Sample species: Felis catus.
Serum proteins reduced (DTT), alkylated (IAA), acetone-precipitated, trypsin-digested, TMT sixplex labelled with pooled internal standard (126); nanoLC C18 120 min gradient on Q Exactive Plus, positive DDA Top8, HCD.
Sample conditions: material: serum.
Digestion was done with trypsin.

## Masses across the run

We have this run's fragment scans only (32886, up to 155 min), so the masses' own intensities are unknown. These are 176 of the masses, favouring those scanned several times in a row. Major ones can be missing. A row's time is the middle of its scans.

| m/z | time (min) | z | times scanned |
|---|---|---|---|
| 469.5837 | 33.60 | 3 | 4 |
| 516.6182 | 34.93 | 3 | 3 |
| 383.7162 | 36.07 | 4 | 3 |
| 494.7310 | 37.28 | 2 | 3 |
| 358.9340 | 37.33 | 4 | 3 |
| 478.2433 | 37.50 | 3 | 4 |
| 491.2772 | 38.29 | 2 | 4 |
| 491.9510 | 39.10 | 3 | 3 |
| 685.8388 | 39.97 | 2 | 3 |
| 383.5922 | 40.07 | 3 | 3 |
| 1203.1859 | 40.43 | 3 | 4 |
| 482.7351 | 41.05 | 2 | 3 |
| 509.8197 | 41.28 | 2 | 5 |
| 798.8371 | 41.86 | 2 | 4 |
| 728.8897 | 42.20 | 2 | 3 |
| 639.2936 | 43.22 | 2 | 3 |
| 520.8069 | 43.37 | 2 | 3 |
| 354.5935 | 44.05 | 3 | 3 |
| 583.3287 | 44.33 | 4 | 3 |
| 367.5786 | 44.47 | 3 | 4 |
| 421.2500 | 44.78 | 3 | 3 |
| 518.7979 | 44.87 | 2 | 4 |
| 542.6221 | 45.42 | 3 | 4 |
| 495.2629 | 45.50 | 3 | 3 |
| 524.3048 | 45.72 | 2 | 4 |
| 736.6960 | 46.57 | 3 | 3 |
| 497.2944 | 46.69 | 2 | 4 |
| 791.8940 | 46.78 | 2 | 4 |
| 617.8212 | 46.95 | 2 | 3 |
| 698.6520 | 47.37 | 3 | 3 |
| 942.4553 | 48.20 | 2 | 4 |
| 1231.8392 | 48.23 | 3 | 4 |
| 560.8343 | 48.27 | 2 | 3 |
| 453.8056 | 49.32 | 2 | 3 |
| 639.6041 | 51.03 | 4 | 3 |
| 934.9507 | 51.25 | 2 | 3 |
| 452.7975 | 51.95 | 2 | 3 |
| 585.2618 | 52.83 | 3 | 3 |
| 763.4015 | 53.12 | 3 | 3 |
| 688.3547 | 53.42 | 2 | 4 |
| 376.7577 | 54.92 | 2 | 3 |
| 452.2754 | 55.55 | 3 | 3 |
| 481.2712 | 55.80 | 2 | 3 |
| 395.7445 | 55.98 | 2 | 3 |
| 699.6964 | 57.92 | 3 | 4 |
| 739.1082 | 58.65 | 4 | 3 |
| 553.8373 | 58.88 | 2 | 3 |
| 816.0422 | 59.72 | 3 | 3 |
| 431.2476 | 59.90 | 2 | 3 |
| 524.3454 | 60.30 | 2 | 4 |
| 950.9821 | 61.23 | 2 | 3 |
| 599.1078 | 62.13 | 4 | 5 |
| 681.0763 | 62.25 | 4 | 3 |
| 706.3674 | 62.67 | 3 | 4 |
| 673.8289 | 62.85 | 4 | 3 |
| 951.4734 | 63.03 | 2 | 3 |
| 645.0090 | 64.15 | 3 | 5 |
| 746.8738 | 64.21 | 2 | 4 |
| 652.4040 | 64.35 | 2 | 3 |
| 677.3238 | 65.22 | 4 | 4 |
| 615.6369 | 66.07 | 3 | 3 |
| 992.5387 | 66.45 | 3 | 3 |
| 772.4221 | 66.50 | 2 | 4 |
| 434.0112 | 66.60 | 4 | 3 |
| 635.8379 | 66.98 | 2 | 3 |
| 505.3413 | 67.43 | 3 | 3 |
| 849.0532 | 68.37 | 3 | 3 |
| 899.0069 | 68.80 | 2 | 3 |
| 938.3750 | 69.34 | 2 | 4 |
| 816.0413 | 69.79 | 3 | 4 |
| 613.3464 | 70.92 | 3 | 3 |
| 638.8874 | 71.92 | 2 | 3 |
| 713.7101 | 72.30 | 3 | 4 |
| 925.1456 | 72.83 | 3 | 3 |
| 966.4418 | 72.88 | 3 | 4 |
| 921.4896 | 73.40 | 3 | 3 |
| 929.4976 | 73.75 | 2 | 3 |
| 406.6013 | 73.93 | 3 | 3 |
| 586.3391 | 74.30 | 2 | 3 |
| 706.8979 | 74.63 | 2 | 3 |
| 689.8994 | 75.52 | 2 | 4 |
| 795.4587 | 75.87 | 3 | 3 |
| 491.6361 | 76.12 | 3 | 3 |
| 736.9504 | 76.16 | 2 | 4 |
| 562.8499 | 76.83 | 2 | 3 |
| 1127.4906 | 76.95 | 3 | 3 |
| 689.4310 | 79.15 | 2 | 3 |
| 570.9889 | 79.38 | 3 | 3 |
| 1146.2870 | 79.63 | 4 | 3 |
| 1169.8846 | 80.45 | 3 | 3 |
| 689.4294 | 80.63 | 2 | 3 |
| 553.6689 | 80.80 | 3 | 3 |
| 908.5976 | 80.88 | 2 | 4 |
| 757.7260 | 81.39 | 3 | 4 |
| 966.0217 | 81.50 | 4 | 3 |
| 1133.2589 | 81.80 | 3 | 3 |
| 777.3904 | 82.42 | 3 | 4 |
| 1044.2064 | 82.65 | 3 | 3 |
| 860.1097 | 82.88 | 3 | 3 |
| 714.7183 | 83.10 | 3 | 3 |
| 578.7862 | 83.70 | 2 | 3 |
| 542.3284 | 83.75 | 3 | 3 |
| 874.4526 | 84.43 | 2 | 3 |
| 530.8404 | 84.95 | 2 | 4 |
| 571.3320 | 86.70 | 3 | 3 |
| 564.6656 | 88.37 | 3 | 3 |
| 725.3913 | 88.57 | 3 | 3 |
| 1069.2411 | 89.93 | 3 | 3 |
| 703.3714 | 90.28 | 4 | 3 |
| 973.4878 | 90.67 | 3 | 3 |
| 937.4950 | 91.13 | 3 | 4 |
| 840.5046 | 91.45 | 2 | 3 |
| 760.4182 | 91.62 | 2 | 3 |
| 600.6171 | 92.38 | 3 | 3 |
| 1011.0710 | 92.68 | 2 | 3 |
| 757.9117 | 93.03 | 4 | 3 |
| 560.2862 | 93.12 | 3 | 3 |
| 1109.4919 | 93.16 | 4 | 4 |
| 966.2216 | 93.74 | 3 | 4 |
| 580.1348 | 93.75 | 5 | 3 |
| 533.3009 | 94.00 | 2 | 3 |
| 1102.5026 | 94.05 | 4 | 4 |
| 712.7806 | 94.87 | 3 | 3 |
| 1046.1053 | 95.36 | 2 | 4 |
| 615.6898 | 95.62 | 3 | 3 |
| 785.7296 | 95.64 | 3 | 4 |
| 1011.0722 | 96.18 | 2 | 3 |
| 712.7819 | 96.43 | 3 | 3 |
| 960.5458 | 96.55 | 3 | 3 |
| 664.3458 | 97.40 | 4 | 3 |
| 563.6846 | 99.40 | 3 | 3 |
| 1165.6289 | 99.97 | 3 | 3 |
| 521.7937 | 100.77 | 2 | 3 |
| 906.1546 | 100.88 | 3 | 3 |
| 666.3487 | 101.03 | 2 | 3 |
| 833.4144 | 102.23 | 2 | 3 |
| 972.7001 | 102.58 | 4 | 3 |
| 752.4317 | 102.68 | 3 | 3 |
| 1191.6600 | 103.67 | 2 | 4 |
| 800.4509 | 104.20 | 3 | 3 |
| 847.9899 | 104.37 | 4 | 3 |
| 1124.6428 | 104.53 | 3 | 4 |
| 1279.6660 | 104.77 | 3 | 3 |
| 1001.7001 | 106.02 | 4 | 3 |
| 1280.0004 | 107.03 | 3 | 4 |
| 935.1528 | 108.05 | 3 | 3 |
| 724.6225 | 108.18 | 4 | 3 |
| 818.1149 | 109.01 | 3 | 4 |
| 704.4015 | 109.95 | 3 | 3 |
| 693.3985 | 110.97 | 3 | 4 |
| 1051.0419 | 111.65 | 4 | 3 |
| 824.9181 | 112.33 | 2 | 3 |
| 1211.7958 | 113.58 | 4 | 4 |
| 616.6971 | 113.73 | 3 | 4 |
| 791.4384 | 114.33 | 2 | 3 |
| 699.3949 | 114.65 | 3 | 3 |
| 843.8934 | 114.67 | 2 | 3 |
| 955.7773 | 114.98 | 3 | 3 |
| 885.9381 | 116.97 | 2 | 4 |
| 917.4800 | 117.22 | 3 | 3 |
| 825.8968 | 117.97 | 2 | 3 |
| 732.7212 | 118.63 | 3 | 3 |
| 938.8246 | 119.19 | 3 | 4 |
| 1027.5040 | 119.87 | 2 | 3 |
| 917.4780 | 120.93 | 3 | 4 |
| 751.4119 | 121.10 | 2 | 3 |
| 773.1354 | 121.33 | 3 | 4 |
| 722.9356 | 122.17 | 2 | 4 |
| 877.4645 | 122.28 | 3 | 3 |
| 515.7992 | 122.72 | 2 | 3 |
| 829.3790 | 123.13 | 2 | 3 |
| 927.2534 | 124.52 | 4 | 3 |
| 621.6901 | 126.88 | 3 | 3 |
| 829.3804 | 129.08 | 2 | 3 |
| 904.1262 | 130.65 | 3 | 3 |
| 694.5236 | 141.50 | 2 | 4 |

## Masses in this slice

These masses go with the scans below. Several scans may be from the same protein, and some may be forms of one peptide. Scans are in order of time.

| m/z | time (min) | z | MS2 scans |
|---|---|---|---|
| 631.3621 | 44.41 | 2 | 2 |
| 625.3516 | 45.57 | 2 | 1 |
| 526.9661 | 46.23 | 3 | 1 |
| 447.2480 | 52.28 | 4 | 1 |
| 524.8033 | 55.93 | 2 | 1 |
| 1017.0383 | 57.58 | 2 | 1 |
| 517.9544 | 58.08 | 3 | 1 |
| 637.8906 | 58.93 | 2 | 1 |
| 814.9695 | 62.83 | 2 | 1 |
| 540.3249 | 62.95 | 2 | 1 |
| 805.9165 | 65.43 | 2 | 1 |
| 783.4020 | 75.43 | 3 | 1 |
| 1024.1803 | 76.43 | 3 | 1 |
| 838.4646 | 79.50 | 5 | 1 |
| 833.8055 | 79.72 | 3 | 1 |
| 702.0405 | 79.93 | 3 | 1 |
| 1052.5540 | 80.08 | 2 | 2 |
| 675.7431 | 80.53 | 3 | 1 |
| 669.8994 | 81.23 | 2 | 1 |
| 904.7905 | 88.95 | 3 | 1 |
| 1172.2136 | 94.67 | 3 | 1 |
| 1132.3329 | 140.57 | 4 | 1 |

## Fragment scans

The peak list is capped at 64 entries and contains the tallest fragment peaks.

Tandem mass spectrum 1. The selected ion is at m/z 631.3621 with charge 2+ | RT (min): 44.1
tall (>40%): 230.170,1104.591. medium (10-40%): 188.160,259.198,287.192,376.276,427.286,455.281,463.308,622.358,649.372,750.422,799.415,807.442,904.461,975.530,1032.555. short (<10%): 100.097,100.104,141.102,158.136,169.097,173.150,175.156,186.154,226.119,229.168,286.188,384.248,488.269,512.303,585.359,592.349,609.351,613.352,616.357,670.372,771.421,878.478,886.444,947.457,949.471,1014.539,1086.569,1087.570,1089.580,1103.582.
Candidate sequences:
1) (+229.16)-GPAGTGESK(+229.16) 0.99
From: Transthyretin (TTR, M3WEV9)
Fragment annotation: 376.276 y1 | 463.308 y2 | 592.349 y3 | 649.372 y4 | 750.422 y5 | 807.442 y6 | 878.478 y7 | 975.530 y8 | 488.269 y8++ | 287.192 b1 | 384.248 b2 | 455.281 b3 | 512.303 b4 | 613.352 b5 | 670.372 b6 | 799.415 b7 | 886.444 b8 | 259.198 a1 | 427.286 a3 | 585.359 a5 | 771.421 a7 | 622.358 p-H2O++ | 141.102 internal PA-CO | 169.097 internal PA | 226.119 internal PAG | 230.170 cleaved tag

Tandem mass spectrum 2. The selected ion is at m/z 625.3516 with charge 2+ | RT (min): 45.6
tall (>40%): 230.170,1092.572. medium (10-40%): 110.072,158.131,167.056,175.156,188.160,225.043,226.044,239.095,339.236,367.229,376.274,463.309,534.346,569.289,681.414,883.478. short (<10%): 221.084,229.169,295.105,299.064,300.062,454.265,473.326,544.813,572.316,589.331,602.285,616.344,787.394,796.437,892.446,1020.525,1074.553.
Candidate sequences: unidentified

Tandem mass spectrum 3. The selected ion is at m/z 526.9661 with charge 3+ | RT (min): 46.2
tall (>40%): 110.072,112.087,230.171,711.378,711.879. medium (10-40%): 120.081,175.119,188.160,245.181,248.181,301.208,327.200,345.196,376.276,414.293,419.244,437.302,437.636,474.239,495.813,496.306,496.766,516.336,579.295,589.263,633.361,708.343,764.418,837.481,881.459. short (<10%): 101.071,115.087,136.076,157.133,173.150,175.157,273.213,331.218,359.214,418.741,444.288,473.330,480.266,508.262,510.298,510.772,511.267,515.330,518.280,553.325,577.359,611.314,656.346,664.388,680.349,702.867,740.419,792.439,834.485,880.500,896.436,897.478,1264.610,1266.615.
Candidate sequences:
1) (+229.16)-EDDK(+229.16)PC(+57.02)K(+229.16) 0.90
From: Complement C5 (C5, A0ABI7X0N2)
Fragment annotation: 376.276 y1 | 633.361 y3 | 495.813 y4++ | 553.325 y5++ | 359.214 b1 | 474.239 b2 | 589.263 b3 | 331.218 a1 | 230.171 cleaved tag

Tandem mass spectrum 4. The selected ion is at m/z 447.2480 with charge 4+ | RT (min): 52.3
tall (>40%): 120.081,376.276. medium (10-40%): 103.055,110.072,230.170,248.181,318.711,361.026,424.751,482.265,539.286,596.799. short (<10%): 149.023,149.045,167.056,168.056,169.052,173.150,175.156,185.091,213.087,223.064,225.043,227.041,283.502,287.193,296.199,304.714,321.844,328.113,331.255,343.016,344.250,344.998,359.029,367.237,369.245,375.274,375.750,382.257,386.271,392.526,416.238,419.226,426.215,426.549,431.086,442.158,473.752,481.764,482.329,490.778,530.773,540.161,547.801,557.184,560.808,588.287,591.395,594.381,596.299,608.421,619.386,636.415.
Candidate sequences:
1) (+229.16)-RLHPDDNDFAK(+229.16) 0.99
From: Lipocalin/cytosolic fatty-acid binding domain-containing protein (LOC109496317, A0ABI7VUI2)
Fragment annotation: 376.276 y1 | 594.381 y3 | 386.271 b1 | 636.415 b3 | 318.711 b3++ | 367.237 b4++ | 424.751 b5++ | 283.502 b5+++ | 482.265 b6++ | 321.844 b6+++ | 539.286 b7++ | 596.799 b8++ | 482.329 b2-NH3 | 619.386 b3-NH3 | 416.238 b5-NH3++ | 473.752 b6-NH3++ | 530.773 b7-NH3++ | 588.287 b8-NH3++ | 608.421 a3 | 185.091 internal PD-CO | 213.087 internal PD | 328.113 internal PDD | 442.158 internal PDDN | 557.184 internal PDDND | 110.072 imm(H) | 120.081 imm(F) | 230.170 cleaved tag

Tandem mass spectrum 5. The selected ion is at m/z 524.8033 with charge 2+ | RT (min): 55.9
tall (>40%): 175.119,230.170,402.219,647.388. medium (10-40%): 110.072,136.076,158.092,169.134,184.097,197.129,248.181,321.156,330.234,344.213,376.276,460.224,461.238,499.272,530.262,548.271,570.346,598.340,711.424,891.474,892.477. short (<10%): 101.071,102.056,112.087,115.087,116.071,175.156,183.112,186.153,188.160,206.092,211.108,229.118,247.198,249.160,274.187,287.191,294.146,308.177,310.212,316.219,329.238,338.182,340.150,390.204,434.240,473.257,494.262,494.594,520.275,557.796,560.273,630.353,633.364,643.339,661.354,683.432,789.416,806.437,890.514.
Candidate sequences:
1) (+229.16)-GDPVIYR 0.99
From: Complement C5 (C5, A0ABI7X0N2)
Fragment annotation: 175.119 y1 | 338.182 y2 | 647.388 y5 | 287.191 b1 | 402.219 b2 | 499.272 b3 | 598.340 b4 | 711.424 b5 | 158.092 y1-NH3 | 321.156 y2-NH3 | 434.240 y3-NH3 | 570.346 a4 | 683.432 a5 | 169.134 internal PV-CO | 197.129 internal PV | 310.212 internal PVI | 112.087 imm(R-NH3) | 136.076 imm(Y) | 230.170 cleaved tag

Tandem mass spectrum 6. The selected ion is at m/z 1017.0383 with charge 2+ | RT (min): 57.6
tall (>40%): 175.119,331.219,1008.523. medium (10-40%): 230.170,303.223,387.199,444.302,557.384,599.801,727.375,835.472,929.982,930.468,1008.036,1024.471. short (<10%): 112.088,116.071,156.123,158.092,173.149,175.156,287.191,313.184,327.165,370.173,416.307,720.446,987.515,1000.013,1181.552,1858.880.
Candidate sequences:
1) (+229.16)-TIIYDNSNRPSGVPDR 0.99
From: Ig lambda variable (A0A291NH89)
Fragment annotation: 175.119 y1 | 387.199 y3 | 727.375 y7 | 599.801 y11++ | 331.219 b1 | 444.302 b2 | 557.384 b3 | 720.446 b4 | 835.472 b5 | 929.982 b15++ | 158.092 y1-NH3 | 370.173 y3-NH3 | 303.223 a1 | 416.307 a2 | 1008.036 p-H2O++ | 1008.523 p-NH3++ | 112.088 imm(R-NH3) | 230.170 cleaved tag

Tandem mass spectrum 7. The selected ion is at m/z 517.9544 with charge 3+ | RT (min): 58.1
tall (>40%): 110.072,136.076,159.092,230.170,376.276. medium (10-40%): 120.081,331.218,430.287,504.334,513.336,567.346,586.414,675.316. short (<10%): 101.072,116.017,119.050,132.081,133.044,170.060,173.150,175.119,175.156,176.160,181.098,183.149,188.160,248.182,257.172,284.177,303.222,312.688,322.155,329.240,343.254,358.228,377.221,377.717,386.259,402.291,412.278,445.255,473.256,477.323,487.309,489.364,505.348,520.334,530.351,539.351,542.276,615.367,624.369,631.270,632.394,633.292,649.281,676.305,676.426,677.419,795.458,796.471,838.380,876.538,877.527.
Candidate sequences:
1) (+229.16)-ENSDYQPIK(+229.16) 0.99
From: Complement C5 (C5, A0ABI7X0N2)
Fragment annotation: 376.276 y1 | 489.364 y2 | 586.414 y3 | 473.256 b2 | 675.316 b4 | 838.380 b5 | 542.276 b3-H2O | 331.218 a1 | 101.072 imm(Q) | 136.076 imm(Y) | 230.170 cleaved tag

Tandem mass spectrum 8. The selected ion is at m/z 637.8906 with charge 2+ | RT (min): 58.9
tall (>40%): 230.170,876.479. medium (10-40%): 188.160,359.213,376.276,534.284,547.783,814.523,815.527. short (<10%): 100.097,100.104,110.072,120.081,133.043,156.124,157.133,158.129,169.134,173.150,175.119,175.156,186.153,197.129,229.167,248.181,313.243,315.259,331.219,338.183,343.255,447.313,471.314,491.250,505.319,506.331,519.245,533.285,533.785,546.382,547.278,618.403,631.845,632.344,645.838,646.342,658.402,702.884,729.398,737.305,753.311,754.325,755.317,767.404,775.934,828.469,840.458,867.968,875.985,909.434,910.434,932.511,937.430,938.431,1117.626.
Candidate sequences:
1) (+229.16)-IQEEVAK(+229.16) 0.90
From: Complement C5 (C5, A0ABI7X0N2)
Fragment annotation: 376.276 y1 | 447.313 y2 | 546.382 y3 | 343.255 b1 | 471.314 b2 | 729.398 b4 | 828.469 b5 | 658.402 y4-NH3 | 315.259 a1 | 230.170 cleaved tag

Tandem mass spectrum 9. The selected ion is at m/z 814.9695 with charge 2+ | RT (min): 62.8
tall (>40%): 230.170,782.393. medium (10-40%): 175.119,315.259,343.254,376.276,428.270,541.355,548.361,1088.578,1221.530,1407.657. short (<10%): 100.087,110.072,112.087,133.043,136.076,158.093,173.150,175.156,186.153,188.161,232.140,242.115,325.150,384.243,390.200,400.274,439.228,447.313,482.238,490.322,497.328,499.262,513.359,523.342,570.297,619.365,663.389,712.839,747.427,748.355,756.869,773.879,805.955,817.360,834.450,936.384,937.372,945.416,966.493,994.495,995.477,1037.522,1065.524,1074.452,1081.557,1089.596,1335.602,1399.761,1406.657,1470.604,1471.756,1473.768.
Candidate sequences:
1) (+229.16)-PTLPAGAEDTAK(+229.16) 0.99
From: Gelsolin (GSN, A0ABI7X3H6)
Fragment annotation: 376.276 y1 | 447.313 y2 | 548.361 y3 | 663.389 y4 | 1088.578 y9 | 428.270 b2 | 541.355 b3 | 523.342 b3-H2O | 400.274 a2 | 513.359 a3 | 805.955 p-H2O++ | 230.170 cleaved tag

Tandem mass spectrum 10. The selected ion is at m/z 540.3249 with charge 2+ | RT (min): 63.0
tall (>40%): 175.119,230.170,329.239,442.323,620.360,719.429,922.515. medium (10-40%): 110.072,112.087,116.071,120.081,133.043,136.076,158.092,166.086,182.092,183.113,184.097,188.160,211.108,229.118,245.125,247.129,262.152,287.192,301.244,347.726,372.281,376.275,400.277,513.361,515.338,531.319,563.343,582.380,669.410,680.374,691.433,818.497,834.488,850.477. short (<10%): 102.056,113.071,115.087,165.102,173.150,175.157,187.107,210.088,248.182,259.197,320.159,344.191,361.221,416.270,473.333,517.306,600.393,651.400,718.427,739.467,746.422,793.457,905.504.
Candidate sequences:
1) (+229.16)-GIYGVVSR 0.99
From: Complement C5 (C5, A0ABI7X0N2)
Fragment annotation: 175.119 y1 | 262.152 y2 | 361.221 y3 | 517.306 y5 | 680.374 y6 | 793.457 y7 | 287.192 b1 | 400.277 b2 | 563.343 b3 | 620.360 b4 | 719.429 b5 | 818.497 b6 | 158.092 y1-NH3 | 245.125 y2-NH3 | 344.191 y3-NH3 | 259.197 a1 | 372.281 a2 | 691.433 a5 | 531.319 p-H2O++ | 320.159 internal YGV | 112.087 imm(R-NH3) | 136.076 imm(Y) | 230.170 cleaved tag

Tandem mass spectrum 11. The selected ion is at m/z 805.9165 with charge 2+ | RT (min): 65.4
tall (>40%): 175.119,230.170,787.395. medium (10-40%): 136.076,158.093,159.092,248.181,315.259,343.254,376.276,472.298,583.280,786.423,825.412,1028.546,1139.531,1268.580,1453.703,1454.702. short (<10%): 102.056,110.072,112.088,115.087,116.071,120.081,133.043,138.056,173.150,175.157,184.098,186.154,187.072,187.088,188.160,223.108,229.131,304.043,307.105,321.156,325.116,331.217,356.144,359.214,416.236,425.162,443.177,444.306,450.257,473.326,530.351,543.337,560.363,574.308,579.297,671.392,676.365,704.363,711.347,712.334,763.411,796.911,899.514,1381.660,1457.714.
Candidate sequences:
1) (+229.16)-IEAQDIEASSYR 0.99
From: Complement C5 (C5, A0ABI7X0N2)
Fragment annotation: 175.119 y1 | 583.280 y5 | 712.334 y6 | 825.412 y7 | 1139.531 y10 | 1268.580 y11 | 343.254 b1 | 472.298 b2 | 543.337 b3 | 671.392 b4 | 786.423 b5 | 899.514 b6 | 1028.546 b7 | 158.093 y1-NH3 | 321.156 y2-NH3 | 315.259 a1 | 444.306 a2 | 796.911 p-H2O++ | 102.056 imm(E) | 112.088 imm(R-NH3) | 136.076 imm(Y) | 230.170 cleaved tag

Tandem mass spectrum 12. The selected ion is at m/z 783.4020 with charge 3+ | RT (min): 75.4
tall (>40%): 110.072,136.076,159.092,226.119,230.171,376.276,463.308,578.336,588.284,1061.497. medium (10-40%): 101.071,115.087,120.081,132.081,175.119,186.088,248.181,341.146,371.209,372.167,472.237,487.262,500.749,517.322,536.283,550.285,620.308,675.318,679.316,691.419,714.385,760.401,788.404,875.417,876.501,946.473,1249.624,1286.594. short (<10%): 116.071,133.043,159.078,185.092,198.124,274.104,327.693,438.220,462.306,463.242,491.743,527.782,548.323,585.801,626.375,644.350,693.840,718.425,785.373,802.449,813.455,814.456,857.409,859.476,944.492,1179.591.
Candidate sequences:
1) (+229.16)-SVTHSSDGVASFMVNLPSGAR 0.99
From: Complement C5 (C5, A0ABI7X0N2)
Fragment annotation: 175.119 y1 | 487.262 y5 | 714.385 y7 | 813.455 y8 | 944.492 y9 | 1249.624 y12 | 517.322 b3 | 327.693 b4++ | 371.209 b5++ | 472.237 b7++ | 500.749 b8++ | 550.285 b9++ | 585.801 b10++ | 463.242 b7-H2O++ | 491.743 b8-H2O++ | 620.308 b11-H2O++ | 693.840 b12-H2O++ | 110.072 imm(H) | 120.081 imm(F) | 230.171 cleaved tag | 814.456 y8 isotope

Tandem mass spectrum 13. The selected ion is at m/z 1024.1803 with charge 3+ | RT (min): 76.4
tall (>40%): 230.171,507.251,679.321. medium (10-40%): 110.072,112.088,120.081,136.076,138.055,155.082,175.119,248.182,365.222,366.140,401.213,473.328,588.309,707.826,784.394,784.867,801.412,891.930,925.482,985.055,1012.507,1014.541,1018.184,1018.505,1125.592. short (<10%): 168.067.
Candidate sequences:
1) (+229.16)-NWRDPDQTDGPGLTYLSSHIANVER 0.90
From: Gelsolin (GSN, A0ABI7X3H6)
Fragment annotation: 175.119 y1 | 588.309 y5 | 925.482 y8 | 1012.507 y9 | 1125.592 y10 | 801.412 b4 | 401.213 b4++ | 507.251 b6++ | 679.321 b9++ | 707.826 b10++ | 784.867 b12++ | 891.930 b14++ | 784.394 b4-NH3 | 1018.184 p-H2O+++ | 1018.505 p-NH3+++ | 155.082 internal GP | 110.072 imm(H) | 112.088 imm(R-NH3) | 136.076 imm(Y) | 230.171 cleaved tag

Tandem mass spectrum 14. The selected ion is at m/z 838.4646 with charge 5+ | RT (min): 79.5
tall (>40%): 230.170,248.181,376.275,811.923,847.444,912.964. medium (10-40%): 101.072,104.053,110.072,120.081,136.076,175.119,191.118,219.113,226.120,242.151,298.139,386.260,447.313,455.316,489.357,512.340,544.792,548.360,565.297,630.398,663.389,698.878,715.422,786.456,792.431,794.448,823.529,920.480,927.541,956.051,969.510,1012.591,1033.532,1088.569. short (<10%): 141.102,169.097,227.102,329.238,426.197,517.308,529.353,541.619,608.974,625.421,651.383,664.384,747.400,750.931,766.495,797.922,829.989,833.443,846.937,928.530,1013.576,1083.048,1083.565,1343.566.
Candidate sequences:
1) (+229.16)-ARVHVSEEGAEPEAMLQVLGPK(+229.16)PTLPAGAEDTAK(+229.16) at M+2 0.90
From: Gelsolin (GSN, A0ABI7X3H6)
Fragment annotation: 376.275 y1 | 447.313 y2 | 548.360 y3 | 663.389 y4 | 792.431 y5 | 920.480 y7 | 1088.569 y9 | 544.792 y9++ | 927.541 y14++ | 956.051 y15++ | 1012.591 y16++ | 226.120 internal PAG | 298.139 internal AEP | 426.197 internal PAGAE | 512.340 internal GPK(+229.16) | 625.421 internal LGPK(+229.16) | 101.072 imm(Q) | 104.053 imm(M) | 110.072 imm(H) | 230.170 cleaved tag

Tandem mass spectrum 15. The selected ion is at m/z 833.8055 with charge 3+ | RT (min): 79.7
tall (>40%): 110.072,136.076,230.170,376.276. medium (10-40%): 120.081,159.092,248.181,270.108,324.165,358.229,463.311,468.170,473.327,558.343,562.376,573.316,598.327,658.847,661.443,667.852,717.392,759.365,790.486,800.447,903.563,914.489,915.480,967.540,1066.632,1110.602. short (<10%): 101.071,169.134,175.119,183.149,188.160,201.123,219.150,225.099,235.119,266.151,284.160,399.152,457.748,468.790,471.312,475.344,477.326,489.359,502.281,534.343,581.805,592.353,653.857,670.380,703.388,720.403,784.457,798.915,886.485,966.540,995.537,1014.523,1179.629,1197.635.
Candidate sequences:
1) (+229.16)-QLSGGQNPVSHVYLEVVSK(+229.16) 0.99
From: Complement C5 (C5, A0ABI7X0N2)
Fragment annotation: 376.276 y1 | 463.311 y2 | 562.376 y3 | 661.443 y4 | 790.486 y5 | 903.563 y6 | 1066.632 y7 | 358.229 b1 | 471.312 b2 | 558.343 b3 | 800.447 b6 | 914.489 b7 | 1110.602 b9 | 1197.635 b10 | 667.852 b11++ | 717.392 b12++ | 798.915 b13++ | 784.457 y12-H2O++ | 1179.629 b10-H2O | 658.847 b11-H2O++ | 201.123 internal LS | 225.099 internal SH | 266.151 internal PVS-H2O | 284.160 internal PVS | 324.165 internal VSH | 101.071 imm(Q) | 110.072 imm(H) | 136.076 imm(Y) | 230.170 cleaved tag

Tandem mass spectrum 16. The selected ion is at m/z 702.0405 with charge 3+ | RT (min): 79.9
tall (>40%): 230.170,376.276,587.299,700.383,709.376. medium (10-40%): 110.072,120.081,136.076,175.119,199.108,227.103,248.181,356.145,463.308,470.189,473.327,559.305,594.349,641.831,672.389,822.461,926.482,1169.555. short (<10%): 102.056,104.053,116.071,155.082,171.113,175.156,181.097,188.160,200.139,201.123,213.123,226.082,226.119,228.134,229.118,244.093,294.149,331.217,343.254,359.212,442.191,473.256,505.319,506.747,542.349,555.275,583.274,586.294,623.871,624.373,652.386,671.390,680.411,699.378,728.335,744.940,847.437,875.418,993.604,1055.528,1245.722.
Candidate sequences:
1) (+229.16)-ENNIPEENLIDMSK(+229.16) 0.99
From: Lipocalin/cytosolic fatty-acid binding domain-containing protein (LOC109496317, A0ABI7VUI2)
Fragment annotation: 376.276 y1 | 463.308 y2 | 594.349 y3 | 709.376 y4 | 822.461 y5 | 359.212 b1 | 473.256 b2 | 587.299 b3 | 700.383 b4 | 926.482 b6 | 1055.528 b7 | 1169.555 b8 | 331.217 a1 | 559.305 a3 | 672.389 a4 | 199.108 internal PE-CO | 200.139 internal NI-CO | 201.123 internal ID-CO | 226.082 internal EN-H2O | 227.103 internal PE | 228.134 internal NI | 229.118 internal ID | 244.093 internal EN | 356.145 internal PEE | 470.189 internal PEEN | 583.274 internal PEENL | 102.056 imm(E) | 104.053 imm(M) | 230.170 cleaved tag

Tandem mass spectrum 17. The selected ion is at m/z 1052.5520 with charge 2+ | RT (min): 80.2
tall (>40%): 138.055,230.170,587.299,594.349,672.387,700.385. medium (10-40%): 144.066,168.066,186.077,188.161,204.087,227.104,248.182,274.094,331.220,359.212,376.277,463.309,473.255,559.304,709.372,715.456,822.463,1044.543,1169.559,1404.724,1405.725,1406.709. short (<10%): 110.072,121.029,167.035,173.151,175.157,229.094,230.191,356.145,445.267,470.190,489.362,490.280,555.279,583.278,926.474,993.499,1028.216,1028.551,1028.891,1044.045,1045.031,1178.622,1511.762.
The same neutral mass as scan 16, at another charge and at about the same time. Recurring here: scan 16's b4, b6, b8, y1, y2, y3, y4 and y5.
Candidate sequences:
1) (+229.16)-ENNIPEENLIDMSK(+229.16) 0.99
From: Lipocalin/cytosolic fatty-acid binding domain-containing protein (LOC109496317, A0ABI7VUI2)
Fragment annotation: 376.277 y1 | 463.309 y2 | 594.349 y3 | 709.372 y4 | 822.463 y5 | 1178.622 y8 | 1404.724 y10 | 359.212 b1 | 473.255 b2 | 587.299 b3 | 700.385 b4 | 926.474 b6 | 1169.559 b8 | 331.220 a1 | 445.267 a2 | 559.304 a3 | 672.387 a4 | 1044.045 p-NH3++ | 227.104 internal PE | 229.094 internal NN | 356.145 internal PEE | 470.190 internal PEEN | 230.170 cleaved tag | 1405.725 y10 isotope

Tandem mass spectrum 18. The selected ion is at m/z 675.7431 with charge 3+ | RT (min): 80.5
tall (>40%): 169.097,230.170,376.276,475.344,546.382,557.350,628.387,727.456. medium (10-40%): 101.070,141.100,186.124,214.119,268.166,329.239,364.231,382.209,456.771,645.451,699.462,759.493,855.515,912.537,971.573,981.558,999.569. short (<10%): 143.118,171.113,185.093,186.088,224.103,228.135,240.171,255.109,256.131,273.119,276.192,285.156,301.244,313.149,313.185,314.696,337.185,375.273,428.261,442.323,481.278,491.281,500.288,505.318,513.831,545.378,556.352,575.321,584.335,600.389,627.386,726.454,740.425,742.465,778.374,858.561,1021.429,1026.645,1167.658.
Candidate sequences:
1) (+229.16)-VLDAVQGSPAVNVAVK(+229.16) 0.99
From: Transthyretin (TTR, M3WEV9)
Fragment annotation: 376.276 y1 | 475.344 y2 | 546.382 y3 | 645.451 y4 | 759.493 y5 | 858.561 y6 | 1026.645 y8 | 513.831 y8++ | 329.239 b1 | 442.323 b2 | 557.350 b3 | 628.387 b4 | 727.456 b5 | 855.515 b6 | 912.537 b7 | 999.569 b8 | 1167.658 b10 | 742.465 y5-NH3 | 505.318 y8-NH3++ | 981.558 b8-H2O | 301.244 a1 | 600.389 a4 | 699.462 a5 | 971.573 a8 | 143.118 internal AV-CO | 169.097 internal PA | 171.113 internal AV | 185.093 internal SP | 186.088 internal QG | 186.124 internal VN-CO | 214.119 internal VN | 228.135 internal VQ | 255.109 internal QGS-H2O | 256.131 internal SPA | 268.166 internal PAV | 273.119 internal QGS | 285.156 internal VQG | 313.149 internal GSPA | 313.185 internal VNV | 382.209 internal PAVN | 481.278 internal PAVNV | 101.070 imm(Q) | 230.170 cleaved tag

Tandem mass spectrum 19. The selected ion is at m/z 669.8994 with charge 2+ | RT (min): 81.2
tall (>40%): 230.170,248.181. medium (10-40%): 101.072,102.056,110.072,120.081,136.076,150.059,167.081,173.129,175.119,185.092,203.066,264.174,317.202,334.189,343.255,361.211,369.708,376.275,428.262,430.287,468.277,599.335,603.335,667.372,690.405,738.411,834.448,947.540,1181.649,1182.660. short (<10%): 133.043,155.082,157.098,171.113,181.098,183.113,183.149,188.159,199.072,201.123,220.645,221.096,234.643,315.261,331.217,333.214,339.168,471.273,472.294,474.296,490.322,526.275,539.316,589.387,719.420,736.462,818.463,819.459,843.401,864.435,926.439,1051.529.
Candidate sequences:
1) (+229.16)-MLEFNVK(+229.16) 0.99
From: Complement C5 (C5, A0ABI7X0N2)
Fragment annotation: 376.275 y1 | 589.387 y3 | 736.462 y4 | 361.211 b1 | 474.296 b2 | 603.335 b3 | 864.435 b5 | 719.420 y4-NH3 | 333.214 a1 | 102.056 imm(E) | 120.081 imm(F) | 230.170 cleaved tag

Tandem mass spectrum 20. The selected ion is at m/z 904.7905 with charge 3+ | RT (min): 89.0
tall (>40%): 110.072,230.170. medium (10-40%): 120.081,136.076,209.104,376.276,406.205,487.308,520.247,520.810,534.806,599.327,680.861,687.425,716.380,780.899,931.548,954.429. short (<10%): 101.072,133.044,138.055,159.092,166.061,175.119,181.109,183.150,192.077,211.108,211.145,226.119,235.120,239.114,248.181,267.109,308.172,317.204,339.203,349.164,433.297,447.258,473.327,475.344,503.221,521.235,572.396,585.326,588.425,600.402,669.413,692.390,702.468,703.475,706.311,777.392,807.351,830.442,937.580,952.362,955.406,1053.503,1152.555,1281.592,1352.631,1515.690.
Candidate sequences:
1) (+229.16)-SLGISPFHEYAEVVFTAN(+0.98)NSGSR 0.85
2) (+229.16)-SLGISPFHEYAEVVFTANN(+0.98)SGSR 0.15
From: Transthyretin (TTR, M3WEV9)
Fragment annotation, taking the likeliest candidate: 175.119 y1 | 406.205 y4 | 520.247 y5 | 706.311 y7 | 807.351 y8 | 954.429 y9 | 1053.503 y10 | 1152.555 y11 | 1281.592 y12 | 1352.631 y13 | 1515.690 y14 | 317.204 b1 | 487.308 b3 | 687.425 b5 | 931.548 b7 | 534.806 b8++ | 599.327 b9++ | 680.861 b10++ | 716.380 b11++ | 780.899 b12++ | 830.442 b13++ | 503.221 y5-NH3 | 669.413 b5-H2O | 239.114 internal HE-CO | 267.109 internal HE | 447.258 internal VVFT | 110.072 imm(H) | 120.081 imm(F) | 136.076 imm(Y) | 230.170 cleaved tag

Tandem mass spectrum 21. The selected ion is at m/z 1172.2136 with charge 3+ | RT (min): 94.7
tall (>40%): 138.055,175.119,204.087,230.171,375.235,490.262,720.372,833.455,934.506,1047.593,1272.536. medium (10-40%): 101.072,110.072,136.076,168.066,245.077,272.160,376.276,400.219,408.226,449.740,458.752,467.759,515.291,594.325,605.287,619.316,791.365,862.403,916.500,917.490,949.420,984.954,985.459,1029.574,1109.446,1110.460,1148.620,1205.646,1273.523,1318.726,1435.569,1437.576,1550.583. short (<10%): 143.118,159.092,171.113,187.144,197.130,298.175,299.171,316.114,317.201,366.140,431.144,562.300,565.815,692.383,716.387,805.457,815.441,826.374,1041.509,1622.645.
Candidate sequences:
1) (+229.16)-SGSTGTLTITGLQAEDEADYYC(+57.02)SAWDDSLR at M+3 0.98
From: Ig-like domain-containing protein (A0ABI7ZXF1)
Fragment annotation: 175.119 y1 | 375.235 y3 | 490.262 y4 | 605.287 y5 | 791.365 y6 | 862.403 y7 | 949.420 y8 | 1109.446 y9 | 1272.536 y10 | 1435.569 y11 | 317.201 b1 | 562.300 b4 | 619.316 b5 | 720.372 b6 | 833.455 b7 | 934.506 b8 | 1047.593 b9 | 1148.620 b10 | 1205.646 b11 | 1318.726 b12 | 815.441 b7-H2O | 916.500 b8-H2O | 1029.574 b9-H2O | 805.457 a7 | 143.118 internal GL-CO | 171.113 internal GL | 245.077 internal ED | 272.160 internal GTL | 299.171 internal GLQ | 316.114 internal AED | 400.219 internal TGLQ | 101.072 imm(Q) | 136.076 imm(Y) | 159.092 imm(W) | 230.171 cleaved tag

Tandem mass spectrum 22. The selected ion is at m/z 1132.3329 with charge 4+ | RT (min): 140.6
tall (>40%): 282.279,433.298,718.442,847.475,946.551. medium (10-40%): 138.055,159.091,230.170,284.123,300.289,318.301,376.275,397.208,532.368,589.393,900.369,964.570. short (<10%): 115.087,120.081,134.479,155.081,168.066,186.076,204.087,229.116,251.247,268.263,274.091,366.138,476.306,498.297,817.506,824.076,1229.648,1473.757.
Candidate sequences:
1) (+229.16)-FVIEEVPGELMQEDLATDDVMLLDTWDQVFVWVGK(+229.16) at M+1 0.85
From: Gelsolin (GSN, A0ABI7X3H6)
Fragment annotation: 376.275 y1 | 433.298 y2 | 532.368 y3 | 817.506 y5 | 964.570 y6 | 476.306 b2 | 589.393 b3 | 718.442 b4 | 847.475 b5 | 946.551 b6 | 1229.648 b9 | 1473.757 b11 | 155.081 internal PG | 229.116 internal EV | 284.123 internal PGE | 397.208 internal PGEL | 120.081 imm(F) | 159.091 imm(W) | 230.170 cleaved tag

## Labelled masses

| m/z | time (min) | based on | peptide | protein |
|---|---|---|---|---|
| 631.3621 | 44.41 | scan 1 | (+229.16)-GPAGTGESK(+229.16) | TTR |
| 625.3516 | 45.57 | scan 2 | no label | - |
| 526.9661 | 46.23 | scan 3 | (+229.16)-EDDK(+229.16)PC(+57.02)K(+229.16) | Complement C5 (A0ABI7X0N2) |
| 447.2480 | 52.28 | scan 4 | (+229.16)-RLHPDDNDFAK(+229.16) | Lipocalin/cytosolic fatty-acid binding domain-containing protein (A0ABI7VUI2) |
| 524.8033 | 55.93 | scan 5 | (+229.16)-GDPVIYR | Complement C5 (A0ABI7X0N2) |
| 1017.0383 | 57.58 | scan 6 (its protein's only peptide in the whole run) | (+229.16)-TIIYDNSNRPSGVPDR | Ig lambda variable (A0A291NH89) (rests on one peptide) |
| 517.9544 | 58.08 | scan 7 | (+229.16)-ENSDYQPIK(+229.16) | Complement C5 (A0ABI7X0N2) |
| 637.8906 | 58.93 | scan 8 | (+229.16)-IQEEVAK(+229.16) | Complement C5 (A0ABI7X0N2) |
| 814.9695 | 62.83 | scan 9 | (+229.16)-PTLPAGAEDTAK(+229.16) | GSN |
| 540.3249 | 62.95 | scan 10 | (+229.16)-GIYGVVSR | Complement C5 (A0ABI7X0N2) |
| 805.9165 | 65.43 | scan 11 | (+229.16)-IEAQDIEASSYR | Complement C5 (A0ABI7X0N2) |
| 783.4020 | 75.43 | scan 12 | (+229.16)-SVTHSSDGVASFMVNLPSGAR | Complement C5 (A0ABI7X0N2) |
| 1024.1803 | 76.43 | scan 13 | (+229.16)-NWRDPDQTDGPGLTYLSSHIANVER | GSN |
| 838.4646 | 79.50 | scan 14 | (+229.16)-ARVHVSEEGAEPEAMLQVLGPK(+229.16)PTLPAGAEDTAK(+229.16) at M+2 | GSN |
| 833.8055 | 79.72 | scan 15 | (+229.16)-QLSGGQNPVSHVYLEVVSK(+229.16) | Complement C5 (A0ABI7X0N2) |
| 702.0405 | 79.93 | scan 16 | (+229.16)-ENNIPEENLIDMSK(+229.16) | Lipocalin/cytosolic fatty-acid binding domain-containing protein (A0ABI7VUI2) |
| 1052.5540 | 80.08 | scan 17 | (+229.16)-ENNIPEENLIDMSK(+229.16) | Lipocalin/cytosolic fatty-acid binding domain-containing protein (A0ABI7VUI2) |
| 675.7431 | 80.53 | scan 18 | (+229.16)-VLDAVQGSPAVNVAVK(+229.16) | TTR |
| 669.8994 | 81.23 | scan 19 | (+229.16)-MLEFNVK(+229.16) | Complement C5 (A0ABI7X0N2) |
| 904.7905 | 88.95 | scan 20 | (+229.16)-SLGISPFHEYAEVVFTAN(+0.98)NSGSR (site uncertain) | TTR |
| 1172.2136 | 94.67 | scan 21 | (+229.16)-SGSTGTLTITGLQAEDEADYYC(+57.02)SAWDDSLR at M+3 | Ig-like domain-containing protein (A0ABI7ZXF1) |
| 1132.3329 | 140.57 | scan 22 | (+229.16)-FVIEEVPGELMQEDLATDDVMLLDTWDQVFVWVGK(+229.16) at M+1 | GSN |

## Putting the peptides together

- Scans 1, 18 and 20: 3 peptides of Transthyretin (TTR, M3WEV9). These scans cover residues 20-28, 35-50 and 100-122 of its 146 residues.
- Scans 3, 5, 7, 8, 10, 11, 12, 15 and 19: 9 peptides of Complement C5 (C5, A0ABI7X0N2). These scans cover residues 91-109, 409-436, 665-671, 684-690, 949-956, 1121-1129, 1221-1227 and 1382-1393 of its 1680 residues.
- Scans 4, 16 and 17: 2 peptides of Lipocalin/cytosolic fatty-acid binding domain-containing protein (LOC109496317, A0ABI7VUI2). These scans cover residues 156-166 and 173-186 of its 200 residues.
- Scans 9, 13, 14 and 22: 4 peptides of Gelsolin (GSN, A0ABI7X3H6). These scans cover residues 265-298, 404-428 and 688-722 of its 791 residues.